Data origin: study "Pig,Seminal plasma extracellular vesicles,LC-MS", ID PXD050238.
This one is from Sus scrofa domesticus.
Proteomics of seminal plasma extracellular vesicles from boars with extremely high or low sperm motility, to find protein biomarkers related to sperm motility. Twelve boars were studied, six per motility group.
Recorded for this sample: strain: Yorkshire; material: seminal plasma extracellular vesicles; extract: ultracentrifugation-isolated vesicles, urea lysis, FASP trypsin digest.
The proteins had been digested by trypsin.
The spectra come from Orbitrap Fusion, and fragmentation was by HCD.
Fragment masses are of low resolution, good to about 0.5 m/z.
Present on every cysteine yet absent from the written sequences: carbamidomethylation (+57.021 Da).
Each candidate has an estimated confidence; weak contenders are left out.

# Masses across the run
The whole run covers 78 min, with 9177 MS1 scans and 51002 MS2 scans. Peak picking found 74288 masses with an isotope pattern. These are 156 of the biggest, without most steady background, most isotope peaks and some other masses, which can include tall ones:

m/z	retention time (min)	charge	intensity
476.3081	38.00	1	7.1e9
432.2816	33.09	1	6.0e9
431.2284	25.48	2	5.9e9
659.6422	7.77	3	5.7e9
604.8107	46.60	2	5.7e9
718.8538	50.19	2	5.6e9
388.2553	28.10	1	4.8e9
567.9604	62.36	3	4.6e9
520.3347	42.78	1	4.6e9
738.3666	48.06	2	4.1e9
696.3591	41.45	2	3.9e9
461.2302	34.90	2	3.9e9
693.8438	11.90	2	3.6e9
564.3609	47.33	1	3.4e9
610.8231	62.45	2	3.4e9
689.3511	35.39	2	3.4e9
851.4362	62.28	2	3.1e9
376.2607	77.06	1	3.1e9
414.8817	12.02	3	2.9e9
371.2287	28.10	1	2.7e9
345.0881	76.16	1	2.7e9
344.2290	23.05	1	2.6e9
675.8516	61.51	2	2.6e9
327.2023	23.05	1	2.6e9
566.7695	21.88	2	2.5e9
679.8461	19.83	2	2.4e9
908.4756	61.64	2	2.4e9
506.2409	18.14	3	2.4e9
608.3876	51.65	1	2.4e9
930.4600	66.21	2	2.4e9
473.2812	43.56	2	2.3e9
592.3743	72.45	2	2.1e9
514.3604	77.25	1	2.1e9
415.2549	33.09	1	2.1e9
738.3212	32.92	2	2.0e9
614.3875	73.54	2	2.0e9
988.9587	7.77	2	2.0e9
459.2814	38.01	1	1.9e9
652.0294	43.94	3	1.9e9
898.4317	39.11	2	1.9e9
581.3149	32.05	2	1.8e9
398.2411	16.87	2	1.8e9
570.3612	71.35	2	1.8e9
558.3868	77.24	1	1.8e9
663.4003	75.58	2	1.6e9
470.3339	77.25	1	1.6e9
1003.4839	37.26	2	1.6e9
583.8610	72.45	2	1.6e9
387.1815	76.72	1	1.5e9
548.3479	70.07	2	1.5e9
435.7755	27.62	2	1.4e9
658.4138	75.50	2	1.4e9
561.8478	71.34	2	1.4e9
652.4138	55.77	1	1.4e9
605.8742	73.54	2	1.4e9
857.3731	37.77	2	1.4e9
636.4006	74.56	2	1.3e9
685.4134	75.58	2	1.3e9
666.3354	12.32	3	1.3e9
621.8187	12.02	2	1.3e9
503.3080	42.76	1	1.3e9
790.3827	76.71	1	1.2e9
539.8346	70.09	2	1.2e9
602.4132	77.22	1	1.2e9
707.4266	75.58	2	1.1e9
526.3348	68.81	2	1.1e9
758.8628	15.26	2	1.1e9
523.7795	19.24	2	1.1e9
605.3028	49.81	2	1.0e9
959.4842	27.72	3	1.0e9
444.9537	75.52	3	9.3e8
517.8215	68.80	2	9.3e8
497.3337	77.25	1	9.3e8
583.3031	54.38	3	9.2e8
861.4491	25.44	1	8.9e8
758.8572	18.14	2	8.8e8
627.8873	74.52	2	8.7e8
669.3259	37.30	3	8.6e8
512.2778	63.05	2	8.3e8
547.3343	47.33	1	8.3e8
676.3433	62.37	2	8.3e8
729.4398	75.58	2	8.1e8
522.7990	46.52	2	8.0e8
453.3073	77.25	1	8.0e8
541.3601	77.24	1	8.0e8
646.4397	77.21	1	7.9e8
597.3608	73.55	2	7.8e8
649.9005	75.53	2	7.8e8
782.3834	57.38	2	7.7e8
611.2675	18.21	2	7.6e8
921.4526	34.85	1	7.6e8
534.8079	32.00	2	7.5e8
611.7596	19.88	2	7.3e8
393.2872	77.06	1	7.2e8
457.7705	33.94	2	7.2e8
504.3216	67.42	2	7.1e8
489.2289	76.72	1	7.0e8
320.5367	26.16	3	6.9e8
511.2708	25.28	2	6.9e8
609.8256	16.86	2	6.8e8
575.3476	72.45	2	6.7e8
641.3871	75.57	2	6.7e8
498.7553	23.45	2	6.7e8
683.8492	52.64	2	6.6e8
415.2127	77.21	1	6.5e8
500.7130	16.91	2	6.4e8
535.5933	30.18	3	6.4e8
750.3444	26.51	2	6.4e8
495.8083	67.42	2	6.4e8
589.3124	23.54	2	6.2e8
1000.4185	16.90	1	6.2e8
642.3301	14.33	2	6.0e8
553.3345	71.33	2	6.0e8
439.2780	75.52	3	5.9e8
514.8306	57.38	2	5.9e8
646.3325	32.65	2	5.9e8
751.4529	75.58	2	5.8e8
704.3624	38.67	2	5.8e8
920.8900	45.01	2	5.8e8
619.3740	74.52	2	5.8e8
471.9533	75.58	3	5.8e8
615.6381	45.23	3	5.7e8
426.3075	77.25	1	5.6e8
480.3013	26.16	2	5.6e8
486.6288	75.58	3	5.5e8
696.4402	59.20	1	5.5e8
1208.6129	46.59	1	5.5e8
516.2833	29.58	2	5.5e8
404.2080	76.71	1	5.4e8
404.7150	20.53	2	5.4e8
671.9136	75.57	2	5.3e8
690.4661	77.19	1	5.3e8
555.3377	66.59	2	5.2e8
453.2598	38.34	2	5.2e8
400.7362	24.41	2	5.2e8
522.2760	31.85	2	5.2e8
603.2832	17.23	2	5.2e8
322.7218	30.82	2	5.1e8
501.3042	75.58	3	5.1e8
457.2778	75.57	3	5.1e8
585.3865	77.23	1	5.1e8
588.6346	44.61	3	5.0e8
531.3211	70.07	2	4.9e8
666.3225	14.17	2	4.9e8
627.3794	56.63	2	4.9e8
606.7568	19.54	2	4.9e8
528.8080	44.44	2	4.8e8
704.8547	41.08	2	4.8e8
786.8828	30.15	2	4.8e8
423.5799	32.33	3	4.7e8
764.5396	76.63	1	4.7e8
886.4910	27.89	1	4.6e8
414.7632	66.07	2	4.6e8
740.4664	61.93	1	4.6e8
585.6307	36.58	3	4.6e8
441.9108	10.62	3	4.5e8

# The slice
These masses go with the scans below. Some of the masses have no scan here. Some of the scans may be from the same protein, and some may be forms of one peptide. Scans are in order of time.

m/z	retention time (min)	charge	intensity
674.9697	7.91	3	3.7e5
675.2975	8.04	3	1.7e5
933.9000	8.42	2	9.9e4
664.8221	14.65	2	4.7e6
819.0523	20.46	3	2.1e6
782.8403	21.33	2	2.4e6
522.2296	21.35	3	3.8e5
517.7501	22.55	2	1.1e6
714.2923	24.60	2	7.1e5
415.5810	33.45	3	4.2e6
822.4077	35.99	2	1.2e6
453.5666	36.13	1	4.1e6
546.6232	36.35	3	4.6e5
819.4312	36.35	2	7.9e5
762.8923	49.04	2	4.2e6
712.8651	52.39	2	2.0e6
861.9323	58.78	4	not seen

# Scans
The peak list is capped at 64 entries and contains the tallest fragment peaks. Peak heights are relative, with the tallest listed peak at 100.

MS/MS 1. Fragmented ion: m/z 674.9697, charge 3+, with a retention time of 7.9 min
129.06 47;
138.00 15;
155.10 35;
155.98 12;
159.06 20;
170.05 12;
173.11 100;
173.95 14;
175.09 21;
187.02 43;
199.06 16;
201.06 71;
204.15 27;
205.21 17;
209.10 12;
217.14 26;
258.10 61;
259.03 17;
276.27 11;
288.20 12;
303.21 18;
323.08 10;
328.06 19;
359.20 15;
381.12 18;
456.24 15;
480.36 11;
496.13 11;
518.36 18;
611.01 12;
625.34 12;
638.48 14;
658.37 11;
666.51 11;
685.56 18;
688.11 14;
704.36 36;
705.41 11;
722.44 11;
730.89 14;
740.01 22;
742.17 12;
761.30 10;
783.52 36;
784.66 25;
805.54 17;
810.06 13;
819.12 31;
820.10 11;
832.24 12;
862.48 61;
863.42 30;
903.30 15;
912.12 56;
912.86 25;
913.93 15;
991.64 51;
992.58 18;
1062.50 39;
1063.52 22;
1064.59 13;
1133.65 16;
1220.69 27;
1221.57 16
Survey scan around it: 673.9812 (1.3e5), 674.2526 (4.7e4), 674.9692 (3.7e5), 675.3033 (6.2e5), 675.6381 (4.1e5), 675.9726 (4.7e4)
Putative IDs:
- AEGEASEESAAEGTGETNKR	confident, 99%
Peaks accounted for:
* 175.09 = y1
* 303.21 = y2
* 209.10 = y3++
* 518.36 = y4
* 704.36 = y6
* 805.54 = y7
* 862.48 = y8
* 991.64 = y9
* 1062.50 = y10
* 1133.65 = y11
* 1220.69 = y12
* 611.01 = y12++
* 740.01 = y14++
* 783.52 = y15++
* 819.12 = y16++
* 912.12 = y18++
* 201.06 = b2
* 258.10 = b3
* 810.06 = y16-H2O++
* 173.11 = a2
* 359.20 = a4
* 705.41 = y6 iso1
* 863.42 = y8 iso1
* 992.58 = y9 iso1
* 1063.52 = y10 iso1
* 1221.57 = y12 iso1

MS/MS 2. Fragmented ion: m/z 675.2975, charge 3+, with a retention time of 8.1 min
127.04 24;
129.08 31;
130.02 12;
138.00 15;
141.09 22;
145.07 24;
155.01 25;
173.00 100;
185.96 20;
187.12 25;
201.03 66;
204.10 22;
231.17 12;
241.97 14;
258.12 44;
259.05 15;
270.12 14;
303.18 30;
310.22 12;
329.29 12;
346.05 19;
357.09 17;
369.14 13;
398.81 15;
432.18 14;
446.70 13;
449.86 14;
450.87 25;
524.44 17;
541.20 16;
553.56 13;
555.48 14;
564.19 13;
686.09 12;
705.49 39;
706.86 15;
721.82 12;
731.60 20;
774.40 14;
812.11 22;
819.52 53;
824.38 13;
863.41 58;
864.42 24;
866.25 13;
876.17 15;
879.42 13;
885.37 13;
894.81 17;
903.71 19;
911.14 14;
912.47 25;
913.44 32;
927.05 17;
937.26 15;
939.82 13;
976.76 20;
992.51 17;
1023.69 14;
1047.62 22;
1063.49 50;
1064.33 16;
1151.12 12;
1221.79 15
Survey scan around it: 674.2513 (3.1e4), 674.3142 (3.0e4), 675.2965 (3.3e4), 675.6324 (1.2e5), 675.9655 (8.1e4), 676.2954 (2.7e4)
Relative to scan 1, the neutral mass is about 0.98 Da heavier. Shared peaks include scan 1's b2, b3, y2, y16++ and y18++.
Putative IDs:
- AEGEASEESAAEGTGETN[Deamidated]KR	probable, 95%
Peaks accounted for:
* 303.18 = y2
* 705.49 = y6
* 863.41 = y8
* 432.18 = y8++
* 992.51 = y9
* 1063.49 = y10
* 819.52 = y16++
* 912.47 = y18++
* 201.03 = b2
* 258.12 = b3
* 369.14 = b4-H2O
* 173.00 = a2
* 864.42 = y8 iso1
* 1064.33 = y10 iso1

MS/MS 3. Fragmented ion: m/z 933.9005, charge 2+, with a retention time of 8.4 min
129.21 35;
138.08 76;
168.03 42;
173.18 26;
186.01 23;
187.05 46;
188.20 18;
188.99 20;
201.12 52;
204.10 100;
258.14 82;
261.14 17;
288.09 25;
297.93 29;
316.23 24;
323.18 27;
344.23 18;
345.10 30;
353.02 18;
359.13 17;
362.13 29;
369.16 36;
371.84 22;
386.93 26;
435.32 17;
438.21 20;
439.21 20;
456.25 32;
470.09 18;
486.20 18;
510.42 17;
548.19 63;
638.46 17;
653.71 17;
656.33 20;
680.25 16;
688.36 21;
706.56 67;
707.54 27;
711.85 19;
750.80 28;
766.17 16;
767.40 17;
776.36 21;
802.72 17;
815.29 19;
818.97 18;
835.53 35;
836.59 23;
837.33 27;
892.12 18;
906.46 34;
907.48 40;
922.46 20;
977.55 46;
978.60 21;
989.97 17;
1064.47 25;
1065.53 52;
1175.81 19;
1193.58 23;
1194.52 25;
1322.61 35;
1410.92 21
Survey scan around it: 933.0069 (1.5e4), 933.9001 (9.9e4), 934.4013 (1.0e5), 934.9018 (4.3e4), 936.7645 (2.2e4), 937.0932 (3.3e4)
Relative to scan 1, this peptide measures about 156.10 Da lighter. The peaks in common include scan 1's b2 and b3. Shifted by that mass: that scan's y4 to 362.13 (y3 here), y6 to 548.19 (y5 here), y8 to 706.56 (y7 here), y9 to 835.53 (y8 here), y10 to 906.46 (y9 here).
Putative IDs:
- AEGEASEESAAEGTGETNK	confident, 99%
Peaks accounted for:
* 261.14 = y2
* 362.13 = y3
* 548.19 = y5
* 706.56 = y7
* 835.53 = y8
* 906.46 = y9
* 977.55 = y10
* 1064.47 = y11
* 1193.58 = y12
* 1322.61 = y13
* 201.12 = b2
* 258.14 = b3
* 129.21 = y1-H2O
* 344.23 = y3-H2O
* 688.36 = y7-H2O
* 369.16 = b4-H2O
* 656.33 = b7-H2O
* 173.18 = a2
* 359.13 = a4
* 707.54 = y7 iso1
* 836.59 = y8 iso1
* 978.60 = y10 iso1

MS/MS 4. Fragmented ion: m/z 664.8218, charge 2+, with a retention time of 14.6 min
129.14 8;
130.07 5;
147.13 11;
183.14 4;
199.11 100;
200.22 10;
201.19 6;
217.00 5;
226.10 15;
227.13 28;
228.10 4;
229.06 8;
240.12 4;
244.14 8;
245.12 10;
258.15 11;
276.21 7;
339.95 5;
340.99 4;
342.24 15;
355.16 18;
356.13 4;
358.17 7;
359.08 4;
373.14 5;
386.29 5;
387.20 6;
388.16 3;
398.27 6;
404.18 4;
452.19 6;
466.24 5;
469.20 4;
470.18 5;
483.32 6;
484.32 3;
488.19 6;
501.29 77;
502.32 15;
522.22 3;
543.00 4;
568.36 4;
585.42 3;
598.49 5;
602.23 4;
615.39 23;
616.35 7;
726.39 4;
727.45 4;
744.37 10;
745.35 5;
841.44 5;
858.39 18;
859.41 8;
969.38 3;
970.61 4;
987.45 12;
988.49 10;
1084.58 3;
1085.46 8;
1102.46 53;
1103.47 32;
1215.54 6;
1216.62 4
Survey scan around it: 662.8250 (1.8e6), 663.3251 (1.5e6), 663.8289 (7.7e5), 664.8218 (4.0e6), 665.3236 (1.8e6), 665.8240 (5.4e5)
Putative IDs:
- LLDENENPQEK	confident, 99%
Peaks accounted for:
* 147.13 = y1
* 276.21 = y2
* 404.18 = y3
* 501.29 = y4
* 615.39 = y5
* 744.37 = y6
* 858.39 = y7
* 987.45 = y8
* 1102.46 = y9
* 1215.54 = y10
* 227.13 = b2
* 342.24 = b3
* 585.42 = b5
* 129.14 = y1-H2O
* 258.15 = y2-H2O
* 386.29 = y3-H2O
* 387.20 = y3-NH3
* 483.32 = y4-H2O
* 726.39 = y6-H2O
* 841.44 = y7-NH3
* 969.38 = y8-H2O
* 1085.46 = y9-NH3
* 568.36 = b5-NH3
* 199.11 = a2
* 502.32 = y4 iso1
* 616.35 = y5 iso1
* 745.35 = y6 iso1
* 859.41 = y7 iso1
* 988.49 = y8 iso1
* 1103.47 = y9 iso1
* 1216.62 = y10 iso1

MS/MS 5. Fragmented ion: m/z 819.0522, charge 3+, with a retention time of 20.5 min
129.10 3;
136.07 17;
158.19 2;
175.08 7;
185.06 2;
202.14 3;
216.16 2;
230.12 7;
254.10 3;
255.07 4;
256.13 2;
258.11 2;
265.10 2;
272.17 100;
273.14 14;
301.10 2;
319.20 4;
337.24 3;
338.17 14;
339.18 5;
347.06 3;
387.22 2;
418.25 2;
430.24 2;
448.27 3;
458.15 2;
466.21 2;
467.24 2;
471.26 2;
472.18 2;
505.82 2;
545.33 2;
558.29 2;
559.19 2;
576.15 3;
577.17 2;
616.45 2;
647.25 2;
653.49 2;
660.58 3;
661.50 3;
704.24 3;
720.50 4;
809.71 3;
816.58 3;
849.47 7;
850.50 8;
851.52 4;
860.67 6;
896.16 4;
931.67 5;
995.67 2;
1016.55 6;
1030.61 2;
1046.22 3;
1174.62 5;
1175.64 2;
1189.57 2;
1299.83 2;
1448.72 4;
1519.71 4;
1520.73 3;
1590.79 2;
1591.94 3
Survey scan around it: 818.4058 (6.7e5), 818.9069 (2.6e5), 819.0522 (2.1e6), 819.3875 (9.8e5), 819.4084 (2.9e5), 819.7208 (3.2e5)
Putative IDs:
- GGSYTQAAGSDSAQGSDVSLTKDPR	confident, 99%
Peaks accounted for:
* 175.08 = y1
* 272.17 = y2
* 387.22 = y3
* 816.58 = y7
* 1030.61 = y9
* 1174.62 = y11
* 896.16 = y18++
* 931.67 = y19++
* 1046.22 = y21++
* 202.14 = b3
* 466.21 = b5
* 158.19 = y1-NH3
* 254.10 = y2-H2O
* 347.06 = b4-H2O
* 448.27 = b5-H2O
* 647.25 = b7-H2O
* 136.07 = immonium Y
* 1175.64 = y11 iso1

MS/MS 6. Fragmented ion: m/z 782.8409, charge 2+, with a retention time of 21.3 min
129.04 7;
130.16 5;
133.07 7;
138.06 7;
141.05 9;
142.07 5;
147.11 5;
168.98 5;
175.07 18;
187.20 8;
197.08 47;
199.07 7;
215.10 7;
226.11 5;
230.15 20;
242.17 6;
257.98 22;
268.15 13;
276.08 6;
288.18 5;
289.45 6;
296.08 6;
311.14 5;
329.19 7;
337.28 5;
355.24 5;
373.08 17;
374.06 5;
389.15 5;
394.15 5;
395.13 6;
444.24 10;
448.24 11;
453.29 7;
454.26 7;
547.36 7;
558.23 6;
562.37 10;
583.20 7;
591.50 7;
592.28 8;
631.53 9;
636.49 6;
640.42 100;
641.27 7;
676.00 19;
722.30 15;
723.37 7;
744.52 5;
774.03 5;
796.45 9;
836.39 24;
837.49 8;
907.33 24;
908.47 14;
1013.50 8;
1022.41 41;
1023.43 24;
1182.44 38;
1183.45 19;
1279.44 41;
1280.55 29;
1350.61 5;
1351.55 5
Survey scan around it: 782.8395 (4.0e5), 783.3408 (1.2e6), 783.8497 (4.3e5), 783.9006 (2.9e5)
Putative IDs:
- LTAPCN[Deamidated]ANCNCLR	probable, 90%
- LTAPCNAN[Deamidated]CNCLR	unlikely, 10%
Peaks accounted for (best match):
* 175.07 = y1
* 288.18 = y2
* 448.24 = y3
* 562.37 = y4
* 722.30 = y5
* 836.39 = y6
* 907.33 = y7
* 1022.41 = y8
* 1182.44 = y9
* 1279.44 = y10
* 640.42 = y10++
* 1350.61 = y11
* 676.00 = y11++
* 215.10 = b2
* 197.08 = b2-H2O
* 268.15 = b3-H2O
* 187.20 = a2
* 355.24 = a4
* 774.03 = precursor-H2O++
* 723.37 = y5 iso1
* 837.49 = y6 iso1
* 908.47 = y7 iso1
* 1023.43 = y8 iso1
* 1183.45 = y9 iso1
* 1280.55 = y10 iso1
* 1351.55 = y11 iso1

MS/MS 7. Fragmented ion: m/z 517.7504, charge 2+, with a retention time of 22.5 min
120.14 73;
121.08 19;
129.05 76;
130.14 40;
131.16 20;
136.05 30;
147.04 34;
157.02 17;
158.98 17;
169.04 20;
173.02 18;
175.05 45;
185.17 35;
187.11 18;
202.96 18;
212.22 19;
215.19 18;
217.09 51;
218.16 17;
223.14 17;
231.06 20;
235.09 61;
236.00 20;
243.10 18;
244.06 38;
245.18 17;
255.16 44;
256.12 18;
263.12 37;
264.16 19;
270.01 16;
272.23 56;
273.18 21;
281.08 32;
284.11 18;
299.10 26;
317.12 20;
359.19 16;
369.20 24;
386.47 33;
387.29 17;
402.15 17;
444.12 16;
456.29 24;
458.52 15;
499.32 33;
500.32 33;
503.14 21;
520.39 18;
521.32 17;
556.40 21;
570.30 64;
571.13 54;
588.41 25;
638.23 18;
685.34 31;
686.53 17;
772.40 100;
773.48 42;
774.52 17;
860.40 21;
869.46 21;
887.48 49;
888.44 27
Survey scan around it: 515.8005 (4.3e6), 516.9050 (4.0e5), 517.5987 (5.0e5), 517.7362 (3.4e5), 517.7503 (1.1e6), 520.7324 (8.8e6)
Putative IDs:
- FDSDALNPR	probable, 95%
Peaks accounted for:
* 175.05 = y1
* 272.23 = y2
* 499.32 = y4
* 570.30 = y5
* 685.34 = y6
* 772.40 = y7
* 887.48 = y8
* 263.12 = b2
* 860.40 = b8
* 369.20 = y3-NH3
* 869.46 = y8-H2O
* 235.09 = a2
* 686.53 = y6 iso1
* 773.48 = y7 iso1
* 888.44 = y8 iso1

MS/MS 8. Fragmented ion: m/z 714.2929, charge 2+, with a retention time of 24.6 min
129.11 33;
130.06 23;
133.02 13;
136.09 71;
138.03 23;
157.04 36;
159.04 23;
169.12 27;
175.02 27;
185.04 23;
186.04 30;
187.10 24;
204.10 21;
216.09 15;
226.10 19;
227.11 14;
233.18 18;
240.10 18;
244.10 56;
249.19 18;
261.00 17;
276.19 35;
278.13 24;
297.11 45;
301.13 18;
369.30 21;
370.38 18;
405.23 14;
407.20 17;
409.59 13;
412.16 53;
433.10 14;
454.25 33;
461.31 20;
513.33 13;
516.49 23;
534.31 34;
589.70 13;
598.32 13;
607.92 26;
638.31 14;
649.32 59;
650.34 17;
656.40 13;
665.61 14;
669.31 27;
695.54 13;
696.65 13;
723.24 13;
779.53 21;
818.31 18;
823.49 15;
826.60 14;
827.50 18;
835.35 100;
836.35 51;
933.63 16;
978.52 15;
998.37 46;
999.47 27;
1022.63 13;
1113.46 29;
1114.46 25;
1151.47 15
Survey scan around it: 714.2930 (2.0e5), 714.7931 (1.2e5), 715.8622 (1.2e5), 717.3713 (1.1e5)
Putative IDs:
- EGQDYWDEETR	confident, 99%
Peaks accounted for:
* 175.02 = y1
* 276.19 = y2
* 405.23 = y3
* 534.31 = y4
* 649.32 = y5
* 835.35 = y6
* 998.37 = y7
* 1113.46 = y8
* 187.10 = b2
* 157.04 = y1-H2O
* 818.31 = y6-NH3
* 169.12 = b2-H2O
* 297.11 = b3-H2O
* 412.16 = b4-H2O
* 136.09 = immonium Y
* 650.34 = y5 iso1
* 836.35 = y6 iso1
* 999.47 = y7 iso1
* 1114.46 = y8 iso1

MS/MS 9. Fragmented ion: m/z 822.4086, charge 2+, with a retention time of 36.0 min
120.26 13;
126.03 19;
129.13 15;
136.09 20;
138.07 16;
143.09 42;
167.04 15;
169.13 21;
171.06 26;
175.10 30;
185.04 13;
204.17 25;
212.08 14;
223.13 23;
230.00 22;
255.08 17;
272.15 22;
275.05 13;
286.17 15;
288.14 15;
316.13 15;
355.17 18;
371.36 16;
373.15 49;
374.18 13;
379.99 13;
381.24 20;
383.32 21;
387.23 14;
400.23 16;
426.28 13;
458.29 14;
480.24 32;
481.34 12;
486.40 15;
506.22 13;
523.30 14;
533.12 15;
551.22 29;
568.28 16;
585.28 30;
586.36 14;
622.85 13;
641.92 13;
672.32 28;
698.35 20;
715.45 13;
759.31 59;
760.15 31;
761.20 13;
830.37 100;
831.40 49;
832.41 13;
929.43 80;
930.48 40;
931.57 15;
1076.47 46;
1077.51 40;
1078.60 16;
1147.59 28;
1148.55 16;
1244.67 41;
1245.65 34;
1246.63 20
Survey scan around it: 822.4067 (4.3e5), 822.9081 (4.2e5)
Putative IDs:
- GIDNPAFVASSPDTPR	confident, 99%
Peaks accounted for:
* 175.10 = y1
* 272.15 = y2
* 373.15 = y3
* 585.28 = y5
* 672.32 = y6
* 759.31 = y7
* 830.37 = y8
* 929.43 = y9
* 1076.47 = y10
* 1147.59 = y11
* 1244.67 = y12
* 622.85 = y12++
* 171.06 = b2
* 286.17 = b3
* 400.23 = b4
* 568.28 = b6
* 715.45 = b7
* 255.08 = y2-NH3
* 355.17 = y3-H2O
* 480.24 = b5-NH3
* 551.22 = b6-NH3
* 698.35 = b7-NH3
* 143.09 = a2
* 374.18 = y3 iso1
* 481.34 = b5-NH3 iso1
* 586.36 = y5 iso1
* 760.15 = y7 iso1
* 831.40 = y8 iso1
* 930.48 = y9 iso1
* 1148.55 = y11 iso1
* 1245.65 = y12 iso1

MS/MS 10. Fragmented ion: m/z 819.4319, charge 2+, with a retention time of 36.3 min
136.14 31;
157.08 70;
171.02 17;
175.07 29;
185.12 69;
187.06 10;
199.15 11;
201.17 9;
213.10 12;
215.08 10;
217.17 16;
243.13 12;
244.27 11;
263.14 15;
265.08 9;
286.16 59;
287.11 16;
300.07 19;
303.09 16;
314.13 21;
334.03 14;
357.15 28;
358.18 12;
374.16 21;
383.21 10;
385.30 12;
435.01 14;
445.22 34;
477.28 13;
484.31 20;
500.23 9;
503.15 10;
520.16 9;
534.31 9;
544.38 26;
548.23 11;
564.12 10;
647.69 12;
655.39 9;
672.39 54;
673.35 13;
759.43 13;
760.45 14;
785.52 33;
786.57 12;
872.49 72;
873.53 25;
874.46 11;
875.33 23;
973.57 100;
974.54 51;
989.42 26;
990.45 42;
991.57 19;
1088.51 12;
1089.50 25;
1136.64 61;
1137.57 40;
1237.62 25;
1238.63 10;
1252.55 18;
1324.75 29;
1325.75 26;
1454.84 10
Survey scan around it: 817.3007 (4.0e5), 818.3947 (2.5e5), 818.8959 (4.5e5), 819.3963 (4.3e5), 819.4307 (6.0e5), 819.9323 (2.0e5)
Putative IDs:
- ALESTYTSIQVAAQR	confident, 99%
Peaks accounted for:
* 175.07 = y1
* 303.09 = y2
* 374.16 = y3
* 445.22 = y4
* 544.38 = y5
* 672.39 = y6
* 785.52 = y7
* 872.49 = y8
* 973.57 = y9
* 1136.64 = y10
* 1237.62 = y11
* 1324.75 = y12
* 185.12 = b2
* 314.13 = b3
* 357.15 = y3-NH3
* 655.39 = y6-NH3
* 383.21 = b4-H2O
* 484.31 = b5-H2O
* 286.16 = a3
* 157.08 = a2 or y1-H2O
* 136.14 = immonium Y
* 673.35 = y6 iso1
* 786.57 = y7 iso1
* 873.53 = y8 iso1
* 974.54 = y9 iso1
* 1137.57 = y10 iso1
* 1238.63 = y11 iso1
* 1325.75 = y12 iso1

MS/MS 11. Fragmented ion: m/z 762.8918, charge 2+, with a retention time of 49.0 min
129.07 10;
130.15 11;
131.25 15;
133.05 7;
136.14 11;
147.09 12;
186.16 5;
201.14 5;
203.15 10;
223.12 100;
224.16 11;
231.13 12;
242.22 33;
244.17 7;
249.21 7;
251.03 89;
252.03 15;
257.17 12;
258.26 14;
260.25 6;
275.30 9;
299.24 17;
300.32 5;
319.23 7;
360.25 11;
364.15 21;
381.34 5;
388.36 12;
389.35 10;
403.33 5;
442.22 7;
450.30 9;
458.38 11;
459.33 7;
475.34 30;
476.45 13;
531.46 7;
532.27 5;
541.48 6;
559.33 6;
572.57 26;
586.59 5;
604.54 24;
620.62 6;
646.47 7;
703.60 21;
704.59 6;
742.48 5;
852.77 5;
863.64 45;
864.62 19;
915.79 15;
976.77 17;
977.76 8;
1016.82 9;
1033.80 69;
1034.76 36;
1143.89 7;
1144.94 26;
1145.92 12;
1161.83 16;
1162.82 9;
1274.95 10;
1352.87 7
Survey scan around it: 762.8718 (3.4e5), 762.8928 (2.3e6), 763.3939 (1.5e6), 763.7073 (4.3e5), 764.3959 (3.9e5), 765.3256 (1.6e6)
Putative IDs:
- SYLQGLCVESLQK	confident, 99%
Peaks accounted for:
* 147.09 = y1
* 275.30 = y2
* 388.36 = y3
* 604.54 = y5
* 703.60 = y6
* 863.64 = y7
* 976.77 = y8
* 1033.80 = y9
* 1161.83 = y10
* 1274.95 = y11
* 251.03 = b2
* 364.15 = b3
* 258.26 = y2-NH3
* 458.38 = y4-NH3
* 586.59 = y5-H2O
* 1143.89 = y10-H2O
* 572.57 = y10-H2O++
* 531.46 = b5-H2O
* 223.12 = a2
* 475.34 = y4 or b4-NH3
* 136.14 = immonium Y
* 704.59 = y6 iso1
* 864.62 = y7 iso1
* 977.76 = y8 iso1
* 1034.76 = y9 iso1
* 1162.82 = y10 iso1

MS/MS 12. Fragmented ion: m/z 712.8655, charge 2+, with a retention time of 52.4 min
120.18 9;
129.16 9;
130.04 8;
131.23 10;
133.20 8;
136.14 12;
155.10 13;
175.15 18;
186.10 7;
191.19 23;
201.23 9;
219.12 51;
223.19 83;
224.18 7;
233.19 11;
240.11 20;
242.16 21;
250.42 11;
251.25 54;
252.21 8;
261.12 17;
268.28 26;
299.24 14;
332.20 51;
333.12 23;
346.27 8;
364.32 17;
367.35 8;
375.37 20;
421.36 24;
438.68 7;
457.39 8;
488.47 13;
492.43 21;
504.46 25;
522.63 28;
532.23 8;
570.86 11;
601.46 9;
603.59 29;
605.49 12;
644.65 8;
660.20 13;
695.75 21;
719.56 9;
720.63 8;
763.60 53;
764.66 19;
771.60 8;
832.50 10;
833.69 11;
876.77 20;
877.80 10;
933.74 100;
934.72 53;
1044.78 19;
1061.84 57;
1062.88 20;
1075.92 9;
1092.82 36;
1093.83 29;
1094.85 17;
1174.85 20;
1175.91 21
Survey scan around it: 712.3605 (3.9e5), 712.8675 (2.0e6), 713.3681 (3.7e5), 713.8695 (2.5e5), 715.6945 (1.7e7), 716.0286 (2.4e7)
Putative IDs:
- SYLQGLCVESLR	confident, 99%
Peaks accounted for:
* 375.37 = y3
* 504.46 = y4
* 603.59 = y5
* 763.60 = y6
* 876.77 = y7
* 933.74 = y8
* 1061.84 = y9
* 1174.85 = y10
* 251.25 = b2
* 364.32 = b3
* 492.43 = b4
* 233.19 = b2-H2O
* 644.65 = b6-H2O
* 223.19 = a2
* 136.14 = immonium Y
* 764.66 = y6 iso1
* 877.80 = y7 iso1
* 934.72 = y8 iso1
* 1062.88 = y9 iso1

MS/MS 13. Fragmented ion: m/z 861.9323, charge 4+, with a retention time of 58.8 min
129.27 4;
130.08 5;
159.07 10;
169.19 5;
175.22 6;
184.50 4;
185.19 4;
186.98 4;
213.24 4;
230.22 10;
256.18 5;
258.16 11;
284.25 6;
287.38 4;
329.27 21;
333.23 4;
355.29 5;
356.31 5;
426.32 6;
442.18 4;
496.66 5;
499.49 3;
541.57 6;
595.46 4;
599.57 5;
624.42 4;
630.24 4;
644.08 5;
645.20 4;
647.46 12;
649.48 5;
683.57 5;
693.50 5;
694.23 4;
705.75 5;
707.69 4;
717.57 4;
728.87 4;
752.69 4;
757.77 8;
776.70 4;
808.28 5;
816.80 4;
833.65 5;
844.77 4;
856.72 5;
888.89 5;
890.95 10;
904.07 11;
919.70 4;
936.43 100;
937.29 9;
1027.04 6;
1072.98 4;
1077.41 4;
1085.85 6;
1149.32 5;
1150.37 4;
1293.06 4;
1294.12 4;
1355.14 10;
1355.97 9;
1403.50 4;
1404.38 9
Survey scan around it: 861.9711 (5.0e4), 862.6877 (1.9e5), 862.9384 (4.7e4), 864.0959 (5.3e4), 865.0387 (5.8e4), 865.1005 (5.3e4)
Putative IDs:
- WAALVVPPGEEQSYTCHVQHEGLQEPLTLR	probable, 90%
Peaks accounted for:
* 175.22 = y1
* 599.57 = y5
* 856.72 = y7
* 1355.14 = y23++
* 1403.50 = y24++
* 258.16 = b2
* 329.27 = b3
* 541.57 = b5
* 230.22 = a2
* 159.07 = immonium W

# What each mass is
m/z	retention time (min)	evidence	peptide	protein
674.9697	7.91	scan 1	AEGEASEESAAEGTGETNKR	Phosphoprotein associated with glycosphingolipid-enriched microdomains 1 (A0A8D0IUL7)
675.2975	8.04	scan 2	AEGEASEESAAEGTGETN[Deamidated]KR	Phosphoprotein associated with glycosphingolipid-enriched microdomains 1 (A0A8D0IUL7)
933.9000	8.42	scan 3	AEGEASEESAAEGTGETNK	Phosphoprotein associated with glycosphingolipid-enriched microdomains 1 (A0A8D0IUL7)
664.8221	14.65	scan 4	LLDENENPQEK	Phosphoprotein associated with glycosphingolipid-enriched microdomains 1 (A0A8D0IUL7)
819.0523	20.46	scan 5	GGSYTQAAGSDSAQGSDVSLTKDPR	Ig-like domain-containing protein (A0A8D2AER8)
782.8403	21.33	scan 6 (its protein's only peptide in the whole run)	LTAPCN[Deamidated]ANCNCLR (site uncertain)	Solute carrier organic anion transporter family member (A0A4X1TMZ3) (rests on one peptide)
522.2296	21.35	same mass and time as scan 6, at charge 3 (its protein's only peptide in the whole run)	LTAPCN[Deamidated]ANCNCLR (site uncertain)	Solute carrier organic anion transporter family member (A0A4X1TMZ3) (rests on one peptide)
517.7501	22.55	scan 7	FDSDALNPR	a variant or close relative of Ig-like domain-containing protein (A0A8D2AER8)
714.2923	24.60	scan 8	EGQDYWDEETR	a variant or close relative of Ig-like domain-containing protein (A0A8D2AER8)
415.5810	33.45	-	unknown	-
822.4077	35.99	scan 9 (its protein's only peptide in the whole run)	GIDNPAFVASSPDTPR	Solute carrier organic anion transporter family member (A0A4X1TMZ3) (rests on one peptide)
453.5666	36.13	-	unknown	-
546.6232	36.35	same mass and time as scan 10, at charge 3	ALESTYTSIQVAAQR	Phosphoprotein associated with glycosphingolipid-enriched microdomains 1 (A0A8D0IUL7)
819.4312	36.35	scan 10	ALESTYTSIQVAAQR	Phosphoprotein associated with glycosphingolipid-enriched microdomains 1 (A0A8D0IUL7)
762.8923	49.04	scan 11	SYLQGLCVESLQK	Ig-like domain-containing protein (A0A8D2AER8)
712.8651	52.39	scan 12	SYLQGLCVESLR	a variant or close relative of Ig-like domain-containing protein (A0A8D2AER8)
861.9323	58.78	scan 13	WAALVVPPGEEQSYTCHVQHEGLQEPLTLR	Ig-like domain-containing protein (A0A8D2AER8)

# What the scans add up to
- Scans 1, 2, 3, 4 and 10: 4 peptides of Phosphoprotein associated with glycosphingolipid-enriched microdomains 1 (A0A8D0IUL7). These scans cover residues 264-294 and 337-351 of its 435 residues.
- Scans 5, 7, 8, 11, 12 and 13: 6 peptides of Ig-like domain-containing protein (A0A8D2AER8) or of its close relatives.
- Scans 6 and 9: 2 peptides of Solute carrier organic anion transporter family member (A0A4X1TMZ3). These scans cover residues 6-21 and 490-502 of its 718 residues.